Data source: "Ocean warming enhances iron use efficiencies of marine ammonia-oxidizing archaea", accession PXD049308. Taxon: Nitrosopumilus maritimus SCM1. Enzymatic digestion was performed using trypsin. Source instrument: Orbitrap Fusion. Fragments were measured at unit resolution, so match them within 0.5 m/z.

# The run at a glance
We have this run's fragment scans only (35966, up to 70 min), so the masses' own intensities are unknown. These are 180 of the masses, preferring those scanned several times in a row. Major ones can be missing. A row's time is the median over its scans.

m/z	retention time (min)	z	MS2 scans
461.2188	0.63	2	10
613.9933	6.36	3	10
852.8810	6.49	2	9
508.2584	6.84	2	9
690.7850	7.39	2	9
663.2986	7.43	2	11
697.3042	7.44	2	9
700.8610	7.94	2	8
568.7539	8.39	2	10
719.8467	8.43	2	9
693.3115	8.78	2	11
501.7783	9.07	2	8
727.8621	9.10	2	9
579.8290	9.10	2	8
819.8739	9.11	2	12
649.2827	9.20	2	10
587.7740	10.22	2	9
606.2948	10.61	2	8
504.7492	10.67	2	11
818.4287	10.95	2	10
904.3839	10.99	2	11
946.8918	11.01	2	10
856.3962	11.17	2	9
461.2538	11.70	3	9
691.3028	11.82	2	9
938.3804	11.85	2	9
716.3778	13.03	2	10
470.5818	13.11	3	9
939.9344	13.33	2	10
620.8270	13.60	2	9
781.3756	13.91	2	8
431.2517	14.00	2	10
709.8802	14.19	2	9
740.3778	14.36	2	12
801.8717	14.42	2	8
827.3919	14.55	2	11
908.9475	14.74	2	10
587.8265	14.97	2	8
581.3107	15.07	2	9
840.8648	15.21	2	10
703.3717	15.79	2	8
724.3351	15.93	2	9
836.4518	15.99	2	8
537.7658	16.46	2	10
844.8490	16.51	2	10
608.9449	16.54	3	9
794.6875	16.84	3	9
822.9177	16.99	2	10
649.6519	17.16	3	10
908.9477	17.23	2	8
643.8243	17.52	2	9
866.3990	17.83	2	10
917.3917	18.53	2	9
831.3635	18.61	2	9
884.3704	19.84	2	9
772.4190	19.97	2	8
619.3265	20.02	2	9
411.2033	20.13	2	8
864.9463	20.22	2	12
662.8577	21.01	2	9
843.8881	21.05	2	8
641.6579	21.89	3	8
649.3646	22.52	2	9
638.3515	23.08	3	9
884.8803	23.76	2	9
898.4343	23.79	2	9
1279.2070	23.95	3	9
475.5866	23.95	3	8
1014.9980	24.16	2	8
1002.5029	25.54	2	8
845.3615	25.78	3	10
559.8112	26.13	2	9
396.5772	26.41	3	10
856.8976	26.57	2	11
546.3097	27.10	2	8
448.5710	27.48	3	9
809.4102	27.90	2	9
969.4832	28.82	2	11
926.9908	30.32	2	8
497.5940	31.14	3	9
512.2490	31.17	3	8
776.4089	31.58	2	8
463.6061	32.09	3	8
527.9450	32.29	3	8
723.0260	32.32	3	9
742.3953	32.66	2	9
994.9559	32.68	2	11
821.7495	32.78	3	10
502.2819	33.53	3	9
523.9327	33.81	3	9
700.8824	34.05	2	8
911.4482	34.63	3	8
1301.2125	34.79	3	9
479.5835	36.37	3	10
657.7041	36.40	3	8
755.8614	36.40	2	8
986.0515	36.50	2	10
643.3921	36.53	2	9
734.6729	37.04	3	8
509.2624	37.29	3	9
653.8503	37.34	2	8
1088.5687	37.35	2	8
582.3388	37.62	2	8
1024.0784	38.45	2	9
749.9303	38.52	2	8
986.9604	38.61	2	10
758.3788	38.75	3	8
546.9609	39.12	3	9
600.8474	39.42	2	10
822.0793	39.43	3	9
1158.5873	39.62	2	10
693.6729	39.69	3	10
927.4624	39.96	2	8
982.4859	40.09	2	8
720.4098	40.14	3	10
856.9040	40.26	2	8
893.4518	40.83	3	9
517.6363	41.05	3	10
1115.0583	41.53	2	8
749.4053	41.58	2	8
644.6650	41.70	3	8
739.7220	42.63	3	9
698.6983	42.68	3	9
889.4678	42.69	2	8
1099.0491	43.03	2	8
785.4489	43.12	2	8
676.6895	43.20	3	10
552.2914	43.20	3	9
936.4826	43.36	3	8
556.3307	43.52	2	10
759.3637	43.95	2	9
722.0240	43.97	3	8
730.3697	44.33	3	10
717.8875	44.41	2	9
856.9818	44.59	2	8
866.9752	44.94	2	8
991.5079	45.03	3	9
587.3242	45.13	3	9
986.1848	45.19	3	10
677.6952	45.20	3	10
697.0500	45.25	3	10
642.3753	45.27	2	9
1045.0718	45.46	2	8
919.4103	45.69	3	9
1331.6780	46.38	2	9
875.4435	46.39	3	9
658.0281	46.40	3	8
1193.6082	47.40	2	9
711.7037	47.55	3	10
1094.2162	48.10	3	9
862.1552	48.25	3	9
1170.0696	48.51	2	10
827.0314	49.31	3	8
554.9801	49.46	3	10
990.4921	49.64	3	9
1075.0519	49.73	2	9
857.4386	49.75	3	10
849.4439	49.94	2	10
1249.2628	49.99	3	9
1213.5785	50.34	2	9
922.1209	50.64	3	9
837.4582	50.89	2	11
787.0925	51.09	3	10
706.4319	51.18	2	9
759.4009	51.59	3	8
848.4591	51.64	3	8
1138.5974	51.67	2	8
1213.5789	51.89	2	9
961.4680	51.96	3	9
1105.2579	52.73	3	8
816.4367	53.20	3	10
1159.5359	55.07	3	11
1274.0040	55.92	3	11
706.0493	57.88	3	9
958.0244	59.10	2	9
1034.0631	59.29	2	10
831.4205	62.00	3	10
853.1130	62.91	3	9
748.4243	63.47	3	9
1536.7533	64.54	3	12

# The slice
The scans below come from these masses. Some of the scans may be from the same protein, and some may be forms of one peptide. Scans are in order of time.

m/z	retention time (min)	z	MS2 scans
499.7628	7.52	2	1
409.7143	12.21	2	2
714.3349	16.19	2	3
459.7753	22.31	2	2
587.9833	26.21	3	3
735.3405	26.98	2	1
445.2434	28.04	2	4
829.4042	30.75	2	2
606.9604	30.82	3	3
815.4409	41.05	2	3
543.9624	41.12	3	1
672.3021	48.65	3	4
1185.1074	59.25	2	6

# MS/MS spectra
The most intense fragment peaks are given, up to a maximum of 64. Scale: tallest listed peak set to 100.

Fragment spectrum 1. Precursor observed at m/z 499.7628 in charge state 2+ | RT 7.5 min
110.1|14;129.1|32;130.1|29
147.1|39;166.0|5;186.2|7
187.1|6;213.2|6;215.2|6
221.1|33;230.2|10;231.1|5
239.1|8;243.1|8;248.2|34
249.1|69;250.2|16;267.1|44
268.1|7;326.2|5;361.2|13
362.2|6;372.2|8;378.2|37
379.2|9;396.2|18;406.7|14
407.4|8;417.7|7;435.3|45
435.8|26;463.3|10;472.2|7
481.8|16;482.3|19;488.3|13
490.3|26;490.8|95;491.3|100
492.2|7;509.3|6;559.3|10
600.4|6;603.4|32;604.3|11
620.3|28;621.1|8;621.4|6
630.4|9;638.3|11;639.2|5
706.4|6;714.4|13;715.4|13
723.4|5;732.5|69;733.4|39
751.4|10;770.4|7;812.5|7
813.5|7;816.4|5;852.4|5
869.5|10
Proposed sequence: EHEIELTK
Estimated probability: 99%
Runners-up: n/a
Matched peaks: parent-H2O(2+) (490.8), b2-H2O (249.1), y6 (732.5), y7(2+) (435.3), b2 (267.1), y1 (147.1), y6 M+1 (733.4), b3-H2O (378.2), y2 (248.2), y5 (603.4), y1-H2O (129.1), b5-H2O (620.3), y4 (490.3), b3 (396.2), imm. H (110.1), y6-NH3 (715.4), y3 (361.2), y6-H2O (714.4), y5 M+1 (604.3), b5 (638.3), y2-H2O (230.2), y7 (869.5), b6 (751.4), b3-H2O M+1 (379.2), a2 (239.1), y4-H2O (472.2), b4 (509.3), b5 M+1 (639.2), a6 (723.4)

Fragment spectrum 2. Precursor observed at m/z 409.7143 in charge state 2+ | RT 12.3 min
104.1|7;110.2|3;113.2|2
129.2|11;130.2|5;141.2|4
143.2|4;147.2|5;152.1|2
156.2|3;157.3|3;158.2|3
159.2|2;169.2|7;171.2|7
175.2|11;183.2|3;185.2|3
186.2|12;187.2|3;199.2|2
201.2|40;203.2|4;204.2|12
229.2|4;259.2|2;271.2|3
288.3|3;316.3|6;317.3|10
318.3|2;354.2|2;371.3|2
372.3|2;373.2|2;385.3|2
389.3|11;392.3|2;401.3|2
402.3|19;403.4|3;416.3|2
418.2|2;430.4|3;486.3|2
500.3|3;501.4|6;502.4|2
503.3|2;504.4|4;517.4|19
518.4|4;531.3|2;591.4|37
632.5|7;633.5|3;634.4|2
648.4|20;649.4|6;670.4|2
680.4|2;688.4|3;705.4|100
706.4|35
Proposed sequence: IGMDNIR
Estimated probability: 99%
Runners-up: n/a
Matched peaks: y6 (705.4), y6 M+1 (706.4), y5 (648.4), y4 (517.4), y3 (402.3), a4 (389.3), y1 (175.2), b2 (171.2), imm. M (104.1), y5 M+1 (649.4), a2 (143.2), y4 M+1 (518.4), y1-H2O (157.3), y2 (288.3), y2-NH3 (271.2), y4-NH3 (500.3), y6-NH3 (688.4), y3 M+1 (403.4), y3-NH3 (385.3), y4(2+) (259.2), b5 (531.3)

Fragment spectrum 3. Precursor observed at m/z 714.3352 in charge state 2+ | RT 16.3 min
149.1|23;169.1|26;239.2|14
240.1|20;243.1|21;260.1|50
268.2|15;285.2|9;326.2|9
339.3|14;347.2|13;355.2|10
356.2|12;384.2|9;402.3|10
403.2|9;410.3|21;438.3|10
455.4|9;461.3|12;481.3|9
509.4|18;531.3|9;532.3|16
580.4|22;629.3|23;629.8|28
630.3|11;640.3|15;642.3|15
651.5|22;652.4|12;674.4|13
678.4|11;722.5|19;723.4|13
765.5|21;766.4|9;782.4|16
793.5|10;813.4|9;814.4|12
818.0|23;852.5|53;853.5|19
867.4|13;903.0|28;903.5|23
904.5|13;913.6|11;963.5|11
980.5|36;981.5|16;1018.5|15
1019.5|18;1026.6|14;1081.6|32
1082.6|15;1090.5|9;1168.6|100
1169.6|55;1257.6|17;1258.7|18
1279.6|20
Proposed sequence: MQSTQSSFENLR
Estimated probability: 99%
Runners-up: n/a
Matched peaks: y10 (1168.6), y10 M+1 (1169.6), y7 (852.5), b2 (260.1), y8 (980.5), y9 (1081.6), y6 (765.5), b2-NH3 (243.1), y11-NH3 (1279.6), y7 M+1 (853.5), y8 M+1 (981.5), y9 M+1 (1082.6), b9 (1026.6), b3 (347.2), y5 (678.4), y8-NH3 (963.5), y3 (402.3), y6 M+1 (766.4), y3-H2O (384.2), y4 (531.3)

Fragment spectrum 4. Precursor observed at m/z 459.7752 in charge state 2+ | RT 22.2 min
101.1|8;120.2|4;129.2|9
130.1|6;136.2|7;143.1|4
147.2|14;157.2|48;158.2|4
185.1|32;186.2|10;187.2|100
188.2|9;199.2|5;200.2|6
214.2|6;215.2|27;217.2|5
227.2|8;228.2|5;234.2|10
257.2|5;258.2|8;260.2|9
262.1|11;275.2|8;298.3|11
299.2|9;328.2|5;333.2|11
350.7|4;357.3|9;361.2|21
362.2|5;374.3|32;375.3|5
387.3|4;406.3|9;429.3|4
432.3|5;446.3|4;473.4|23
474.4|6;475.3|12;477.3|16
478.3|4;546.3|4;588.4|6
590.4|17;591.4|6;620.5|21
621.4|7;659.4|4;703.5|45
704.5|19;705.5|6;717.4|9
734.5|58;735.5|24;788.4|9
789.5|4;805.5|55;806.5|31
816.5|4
Proposed sequence: IANFVNIK
Estimated probability: 99%
Runners-up: n/a
Matched peaks: y6 (734.5), y7 (805.5), a2 (157.2), b2 (185.1), y3 (374.3), y7 M+1 (806.5), y6 M+1 (735.5), y4 (473.4), y5 (620.5), y1 (147.2), y2 (260.2), y1-H2O (129.2), y6-NH3 (717.4), b3 (299.2), y3-NH3 (357.3), y5 M+1 (621.4), y4 M+1 (474.4), y3 M+1 (375.3), b4 (446.3), b4-NH3 (429.3), imm. F (120.2), b6 (659.4)

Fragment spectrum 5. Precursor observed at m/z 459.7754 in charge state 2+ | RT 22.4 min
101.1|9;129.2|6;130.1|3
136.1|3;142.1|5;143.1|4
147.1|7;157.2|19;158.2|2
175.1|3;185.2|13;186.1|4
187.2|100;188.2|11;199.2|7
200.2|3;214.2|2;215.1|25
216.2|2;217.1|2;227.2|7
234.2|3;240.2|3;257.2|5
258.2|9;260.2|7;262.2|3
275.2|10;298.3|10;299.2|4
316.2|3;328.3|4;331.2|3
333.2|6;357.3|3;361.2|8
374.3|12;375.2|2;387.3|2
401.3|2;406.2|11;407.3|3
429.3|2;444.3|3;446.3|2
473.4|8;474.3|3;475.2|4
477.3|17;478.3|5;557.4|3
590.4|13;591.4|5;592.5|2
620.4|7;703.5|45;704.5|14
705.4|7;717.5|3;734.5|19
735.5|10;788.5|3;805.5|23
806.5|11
Same precursor as scan 4 and at about the same time. Recurring here: scan 4's b4, y1, y2, y3, y4, y5, y6 and y7.
Proposed sequence: IANFVNIK
Estimated probability: 99%
Runners-up: n/a
Matched peaks: y7 (805.5), y6 (734.5), a2 (157.2), b2 (185.2), y3 (374.3), y7 M+1 (806.5), y6 M+1 (735.5), y4 (473.4), y1 (147.1), y2 (260.2), y5 (620.4), y1-H2O (129.2), b3 (299.2), y6-NH3 (717.5), y4 M+1 (474.3), y7-NH3 (788.5), y3-NH3 (357.3), b4 (446.3), y3 M+1 (375.2), b4-NH3 (429.3)

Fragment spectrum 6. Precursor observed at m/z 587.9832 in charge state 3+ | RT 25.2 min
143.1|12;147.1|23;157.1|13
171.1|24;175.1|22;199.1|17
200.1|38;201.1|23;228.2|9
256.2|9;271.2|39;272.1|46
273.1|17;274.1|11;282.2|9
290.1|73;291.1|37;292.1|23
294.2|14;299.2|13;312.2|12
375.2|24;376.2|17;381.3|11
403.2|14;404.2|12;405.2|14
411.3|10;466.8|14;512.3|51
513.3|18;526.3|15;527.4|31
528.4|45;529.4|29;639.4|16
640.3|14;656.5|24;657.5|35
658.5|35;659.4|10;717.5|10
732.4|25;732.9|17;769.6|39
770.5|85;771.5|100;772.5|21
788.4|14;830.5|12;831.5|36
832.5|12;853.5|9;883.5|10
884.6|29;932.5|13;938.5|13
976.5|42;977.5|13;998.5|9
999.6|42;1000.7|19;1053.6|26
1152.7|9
Proposed sequence: AAGVPTLVDGAQAVPHMK
Estimated probability: 90%
Runners-up: n/a
Matched peaks: y4 (512.3), b3 (200.1), y10(2+) (527.4), y10 (1053.6), y14(2+) (732.4), y1 (147.1), y4 M+1 (513.3), y9 (938.5), b4 (299.2), b2 (143.1), y11 (1152.7)

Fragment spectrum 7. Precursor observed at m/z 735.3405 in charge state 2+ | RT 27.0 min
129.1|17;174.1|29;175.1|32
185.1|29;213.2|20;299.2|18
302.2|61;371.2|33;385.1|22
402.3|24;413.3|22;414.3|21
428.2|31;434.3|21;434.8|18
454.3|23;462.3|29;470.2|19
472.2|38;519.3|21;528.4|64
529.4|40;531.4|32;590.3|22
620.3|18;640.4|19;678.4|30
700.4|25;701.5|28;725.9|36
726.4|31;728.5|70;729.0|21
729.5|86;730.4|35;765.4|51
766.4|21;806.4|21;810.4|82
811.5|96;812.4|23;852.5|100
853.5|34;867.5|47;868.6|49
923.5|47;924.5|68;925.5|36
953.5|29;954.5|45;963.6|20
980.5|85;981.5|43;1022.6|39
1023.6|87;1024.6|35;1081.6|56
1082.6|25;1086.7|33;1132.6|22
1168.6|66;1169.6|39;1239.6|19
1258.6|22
Compared with scan 3, this peptide measures about 42.01 Da heavier. Recurring here: scan 3's y3, y4, y5, y6, y7, y8, y9 and y10. Moved by the same mass: that scan's b2 to 302.2.
Proposed sequence: (+42.01)-MQSTQSSFENLR
Estimated probability: 99%
Runners-up: n/a
Matched peaks: y7 (852.5), y8 (980.5), y10 (1168.6), b2 (302.2), y9 (1081.6), y6 (765.4), y8 M+1 (981.5), y10 M+1 (1169.6), b4-H2O (472.2), parent-H2O(2+) (725.9), y7 M+1 (853.5), b3-H2O (371.2), y1 (175.1), y4 (531.4), y5 (678.4), a4 (462.3), b1 (174.1), y9 M+1 (1082.6), y3 (402.3), a5 (590.3), y6 M+1 (766.4), y8-NH3 (963.6)

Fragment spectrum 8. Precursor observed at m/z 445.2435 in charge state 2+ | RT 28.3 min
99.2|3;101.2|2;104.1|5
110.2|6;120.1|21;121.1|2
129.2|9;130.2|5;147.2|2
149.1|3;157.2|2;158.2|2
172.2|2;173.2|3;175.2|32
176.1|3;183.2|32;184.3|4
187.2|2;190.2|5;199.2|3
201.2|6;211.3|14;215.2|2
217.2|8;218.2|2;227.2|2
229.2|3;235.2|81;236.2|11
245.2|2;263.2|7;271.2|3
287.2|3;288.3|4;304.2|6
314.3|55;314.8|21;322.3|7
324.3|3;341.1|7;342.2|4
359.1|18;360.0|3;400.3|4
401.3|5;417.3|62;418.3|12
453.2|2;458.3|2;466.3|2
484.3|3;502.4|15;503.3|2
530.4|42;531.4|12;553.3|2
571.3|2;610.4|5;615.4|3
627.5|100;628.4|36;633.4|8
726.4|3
Proposed sequence: DFPILER
Estimated probability: 99%
Runners-up: n/a
Matched peaks: y5 (627.5), a2 (235.2), y3 (417.3), y5(2+) (314.3), y4 (530.4), y5 M+1 (628.4), y1 (175.2), imm. F (120.1), y4 M+1 (531.4), y3 M+1 (418.3), b2 (263.2), y2 (304.2), y5-NH3 (610.4), y3-NH3 (400.3), y2-NH3 (287.2), y1-H2O (157.2), b2-H2O (245.2)

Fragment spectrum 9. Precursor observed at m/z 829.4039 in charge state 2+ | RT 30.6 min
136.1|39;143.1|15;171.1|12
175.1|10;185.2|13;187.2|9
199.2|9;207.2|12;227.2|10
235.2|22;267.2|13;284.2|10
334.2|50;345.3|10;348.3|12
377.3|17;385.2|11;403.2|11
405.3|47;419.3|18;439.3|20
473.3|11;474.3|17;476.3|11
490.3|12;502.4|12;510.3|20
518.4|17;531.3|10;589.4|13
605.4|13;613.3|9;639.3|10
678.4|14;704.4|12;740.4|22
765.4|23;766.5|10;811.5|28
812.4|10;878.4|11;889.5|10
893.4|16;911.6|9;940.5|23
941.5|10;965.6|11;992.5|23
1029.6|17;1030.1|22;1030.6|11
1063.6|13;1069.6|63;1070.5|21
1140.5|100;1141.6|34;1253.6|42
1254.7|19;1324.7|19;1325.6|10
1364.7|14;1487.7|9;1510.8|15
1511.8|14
Proposed sequence: AVYALAEEATEAYEK
Estimated probability: 99%
Runners-up: n/a
Matched peaks: y10 (1140.5), y9 (1069.6), b3 (334.2), b4 (405.3), y11 (1253.6), imm. Y (136.1), y10 M+1 (1141.6), y7 (811.5), y8 (940.5), y6 (740.4), y9 M+1 (1070.5), y3 (439.3), y4 (510.3), y12 (1324.7), y11 M+1 (1254.7), b5 (518.4), a4 (377.3), a2 (143.1), b13-H2O (1364.7), b6 (589.4), a5 (490.3), b2 (171.1), y12 M+1 (1325.6), y7 M+1 (812.4), y8 M+1 (941.5), y5 (639.3), y13 (1487.7)

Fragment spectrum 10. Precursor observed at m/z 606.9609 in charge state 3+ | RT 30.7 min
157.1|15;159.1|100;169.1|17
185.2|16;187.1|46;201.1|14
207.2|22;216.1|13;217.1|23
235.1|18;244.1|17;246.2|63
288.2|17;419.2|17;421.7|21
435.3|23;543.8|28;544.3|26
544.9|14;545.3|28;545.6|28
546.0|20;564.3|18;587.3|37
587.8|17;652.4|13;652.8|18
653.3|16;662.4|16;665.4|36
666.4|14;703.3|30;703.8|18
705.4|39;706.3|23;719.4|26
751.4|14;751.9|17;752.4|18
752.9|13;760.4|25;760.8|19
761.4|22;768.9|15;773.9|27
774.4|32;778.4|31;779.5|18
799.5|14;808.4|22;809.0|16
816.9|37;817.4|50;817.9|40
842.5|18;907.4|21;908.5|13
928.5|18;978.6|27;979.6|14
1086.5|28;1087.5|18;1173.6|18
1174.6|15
Proposed sequence: SVLNTMSPFHGGGDMIR
Estimated probability: 99%
Runners-up: n/a
Matched peaks: a2 (159.1), b2 (187.1), y7 (705.4), y11(2+) (587.3), y15(2+) (816.9), y13(2+) (703.3), y15(3+) (545.3), y10 (1086.5), y10(2+) (543.8), y14(2+) (760.4), y7 M+1 (706.3), y8(2+) (421.7), y10 M+1 (1087.5), y8 (842.5), y11 (1173.6), y12(2+) (652.8), y3 (419.2), b2-H2O (169.1), y2 (288.2), y11 M+1 (1174.6), y1-H2O (157.1)

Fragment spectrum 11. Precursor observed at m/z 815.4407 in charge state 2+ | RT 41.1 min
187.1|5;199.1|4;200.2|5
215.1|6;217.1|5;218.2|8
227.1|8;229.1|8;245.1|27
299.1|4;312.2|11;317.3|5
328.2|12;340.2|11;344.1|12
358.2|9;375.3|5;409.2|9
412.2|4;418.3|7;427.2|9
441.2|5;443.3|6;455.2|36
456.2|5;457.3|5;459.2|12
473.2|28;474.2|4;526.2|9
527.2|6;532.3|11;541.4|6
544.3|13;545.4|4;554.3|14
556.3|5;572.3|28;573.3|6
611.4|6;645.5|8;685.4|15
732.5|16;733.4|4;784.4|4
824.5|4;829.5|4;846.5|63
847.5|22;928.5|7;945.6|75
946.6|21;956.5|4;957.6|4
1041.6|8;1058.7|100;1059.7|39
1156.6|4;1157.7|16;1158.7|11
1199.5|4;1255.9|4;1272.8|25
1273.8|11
Proposed sequence: EDIDVLVNSLNTVAK
Estimated probability: 99%
Runners-up: n/a
Matched peaks: y10 (1058.7), y9 (945.6), y8 (846.5), y10 M+1 (1059.7), b4-H2O (455.2), b4 (473.2), b5 (572.3), b2 (245.1), y12 (1272.8), y8 M+1 (847.5), y9 M+1 (946.6), y7 (732.5), y11 (1157.7), b6 (685.4), b5-H2O (554.3), a5 (544.3), y12 M+1 (1273.8), y11 M+1 (1158.7), y5 (532.3), b3-H2O (340.2), b3 (358.2), y2 (218.2), y6 (645.5), b2-H2O (227.1), y10-NH3 (1041.6), y4 (418.3), y9-NH3 (928.5), b5 M+1 (573.3), y3 (317.3), a2 (217.1), y2-H2O (200.2), y8-NH3 (829.5), b4 M+1 (474.2), b7 (784.4), y7 M+1 (733.4)

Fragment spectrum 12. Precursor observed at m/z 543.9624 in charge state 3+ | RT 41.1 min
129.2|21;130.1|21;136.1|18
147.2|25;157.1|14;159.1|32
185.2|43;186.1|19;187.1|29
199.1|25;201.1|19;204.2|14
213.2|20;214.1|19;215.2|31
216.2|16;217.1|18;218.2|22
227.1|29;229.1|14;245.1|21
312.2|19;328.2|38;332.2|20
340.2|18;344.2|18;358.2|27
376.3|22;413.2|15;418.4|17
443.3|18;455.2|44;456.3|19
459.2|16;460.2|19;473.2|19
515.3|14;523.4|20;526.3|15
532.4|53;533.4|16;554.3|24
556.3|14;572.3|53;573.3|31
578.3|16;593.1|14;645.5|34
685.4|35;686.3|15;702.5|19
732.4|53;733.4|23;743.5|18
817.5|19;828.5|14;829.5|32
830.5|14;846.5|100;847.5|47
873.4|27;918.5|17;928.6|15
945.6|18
The same neutral mass as scan 11, in a different charge state and at about the same time. The peaks in common include scan 11's b6, y2, y4, y5, y6, y7, y8 and y9.
Proposed sequence: EDIDVLVNSLNTVAK
Estimated probability: 99%
Runners-up: n/a
Matched peaks: y8 (846.5), y5 (532.4), b5 (572.3), y7 (732.4), y8 M+1 (847.5), b4-H2O (455.2), b6 (685.4), y6 (645.5), b2-H2O (227.1), b3 (358.2), y1 (147.2), b5-H2O (554.3), y7 M+1 (733.4), y2 (218.2), y1-H2O (129.2), b2 (245.1), b4 (473.2), y2-NH3 (201.1), y9 (945.6), b3-H2O (340.2), a2 (217.1), y4 (418.4), y5 M+1 (533.4), b6 M+1 (686.3), y5-NH3 (515.3)

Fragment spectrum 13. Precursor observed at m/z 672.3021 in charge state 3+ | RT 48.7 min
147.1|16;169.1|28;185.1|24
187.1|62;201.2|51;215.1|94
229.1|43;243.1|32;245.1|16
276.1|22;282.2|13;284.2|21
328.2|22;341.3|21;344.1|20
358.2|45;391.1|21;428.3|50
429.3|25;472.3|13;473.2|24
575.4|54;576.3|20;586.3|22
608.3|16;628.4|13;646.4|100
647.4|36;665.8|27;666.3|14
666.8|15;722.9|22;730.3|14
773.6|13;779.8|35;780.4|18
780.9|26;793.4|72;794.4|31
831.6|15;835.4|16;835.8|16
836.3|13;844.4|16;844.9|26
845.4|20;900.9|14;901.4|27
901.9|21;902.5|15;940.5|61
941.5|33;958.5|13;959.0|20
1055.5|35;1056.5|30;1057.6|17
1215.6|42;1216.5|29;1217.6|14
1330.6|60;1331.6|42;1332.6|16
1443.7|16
Proposed sequence: VDLEDLDC(+57.02)DFFAFSGHK
Estimated probability: 99%
Runners-up: n/a
Matched peaks: y6 (646.4), b2 (215.1), y7 (793.4), a2 (187.1), y8 (940.5), y11 (1330.6), y5 (575.4), y4 (428.3), b4(2+) (229.1), y10 (1215.6), y11 M+1 (1331.6), y6 M+1 (647.4), y13(2+) (779.8), y9 (1055.5), y8 M+1 (941.5), y9 M+1 (1056.5), y10 M+1 (1216.5), y15(2+) (901.4), y11(2+) (665.8), b3 (328.2), y3 (341.3), y2 (284.2), y5 M+1 (576.3), y14-H2O(2+) (835.4), y14(2+) (844.4), y10(2+) (608.3), y12 (1443.7), y1 (147.1), y6-H2O (628.4), y16(2+) (958.5)

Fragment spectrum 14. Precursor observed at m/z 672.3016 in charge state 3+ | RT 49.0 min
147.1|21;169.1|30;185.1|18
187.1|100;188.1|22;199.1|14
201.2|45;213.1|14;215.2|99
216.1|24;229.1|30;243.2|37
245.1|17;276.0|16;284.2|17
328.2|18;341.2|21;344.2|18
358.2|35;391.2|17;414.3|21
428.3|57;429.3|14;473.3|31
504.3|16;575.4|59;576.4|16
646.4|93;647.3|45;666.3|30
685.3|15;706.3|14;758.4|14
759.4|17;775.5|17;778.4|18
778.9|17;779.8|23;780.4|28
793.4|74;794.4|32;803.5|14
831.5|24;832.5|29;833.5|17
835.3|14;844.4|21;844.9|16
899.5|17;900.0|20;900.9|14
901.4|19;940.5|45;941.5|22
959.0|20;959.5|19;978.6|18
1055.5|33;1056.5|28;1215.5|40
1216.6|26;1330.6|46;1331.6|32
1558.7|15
Same precursor as scan 13 and at about the same time. The peaks in common include scan 13's y7, y8, y9, y10, y11, y13(2+), y14(2+) and y15(2+).
Proposed sequence: VDLEDLDC(+57.02)DFFAFSGHK
Estimated probability: 99%
Runners-up: n/a
Matched peaks: a2 (187.1), b2 (215.2), y6 (646.4), y7 (793.4), y5 (575.4), y4 (428.3), y11 (1330.6), y8 (940.5), y6 M+1 (647.3), y10 (1215.5), y9 (1055.5), y11 M+1 (1331.6), b4(2+) (229.1), y9 M+1 (1056.5), y10 M+1 (1216.6), y13(2+) (779.8), y8 M+1 (941.5), y14(2+) (844.4), y1 (147.1), y3 (341.2), y15(2+) (901.4), b3 (328.2), y7-H2O (775.5), y2 (284.2), y5 M+1 (576.4), y13 (1558.7), b6 or b11(2+) (685.3)

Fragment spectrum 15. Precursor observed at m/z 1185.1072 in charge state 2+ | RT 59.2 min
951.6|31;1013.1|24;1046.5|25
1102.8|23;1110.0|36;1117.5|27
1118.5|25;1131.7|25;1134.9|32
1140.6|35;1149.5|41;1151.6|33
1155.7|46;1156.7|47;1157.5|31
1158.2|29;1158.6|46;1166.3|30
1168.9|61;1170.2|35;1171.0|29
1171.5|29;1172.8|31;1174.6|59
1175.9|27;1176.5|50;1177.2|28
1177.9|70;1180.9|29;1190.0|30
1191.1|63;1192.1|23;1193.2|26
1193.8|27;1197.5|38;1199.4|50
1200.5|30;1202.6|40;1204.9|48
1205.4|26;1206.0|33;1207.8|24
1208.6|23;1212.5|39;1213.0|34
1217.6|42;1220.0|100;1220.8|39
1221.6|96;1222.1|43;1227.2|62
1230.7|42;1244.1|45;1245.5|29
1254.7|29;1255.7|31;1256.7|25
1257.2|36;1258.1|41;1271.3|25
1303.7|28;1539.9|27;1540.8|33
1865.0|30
Proposed sequence: FEAGTPNIADVVGFGAAIDYLTK
Estimated probability: 60%
Runners-up: something unlisted [40%]
Matched peaks: parent-H2O(2+) (1176.5), y11 (1155.7), y9 (951.6), y12 (1254.7), y15 (1539.9), y22-H2O(2+) (1102.8)

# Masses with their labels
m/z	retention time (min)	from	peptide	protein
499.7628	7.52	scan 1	EHEIELTK	Cysteine desulfurase (A9A1A7)
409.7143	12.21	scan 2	IGMDNIR	Cysteine desulfurase (A9A1A7)
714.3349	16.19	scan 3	MQSTQSSFENLR	Cysteine desulfurase (A9A1A7)
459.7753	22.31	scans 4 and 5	IANFVNIK	Cysteine desulfurase (A9A1A7)
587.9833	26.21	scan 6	AAGVPTLVDGAQAVPHMK	Cysteine desulfurase (A9A1A7)
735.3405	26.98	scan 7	(+42.01)-MQSTQSSFENLR	Cysteine desulfurase (A9A1A7)
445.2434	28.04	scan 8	DFPILER	Cysteine desulfurase (A9A1A7)
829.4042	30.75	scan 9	AVYALAEEATEAYEK	Cysteine desulfurase (A9A1A7)
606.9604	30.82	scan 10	SVLNTMSPFHGGGDMIR	Cysteine desulfurase (A9A1A7)
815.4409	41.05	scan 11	EDIDVLVNSLNTVAK	Cysteine desulfurase (A9A1A7)
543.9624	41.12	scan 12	EDIDVLVNSLNTVAK	Cysteine desulfurase (A9A1A7)
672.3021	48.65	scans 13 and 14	VDLEDLDC(+57.02)DFFAFSGHK	Cysteine desulfurase (A9A1A7)
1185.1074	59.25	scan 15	FEAGTPNIADVVGFGAAIDYLTK (uncertain)	Cysteine desulfurase (A9A1A7), if the peptide is right

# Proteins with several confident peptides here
- Scans 1, 2, 3, 4, 5, 6, 7, 8, 9, 10, 11, 12, 13 and 14: 10 peptides of Cysteine desulfurase (Nmar_0497, A9A1A7). These scans cover residues 1-12, 14-20, 61-75, 80-87, 197-231, 246-262, 301-315 and 396-410 of its 414 residues. Scan 15 may belong here too.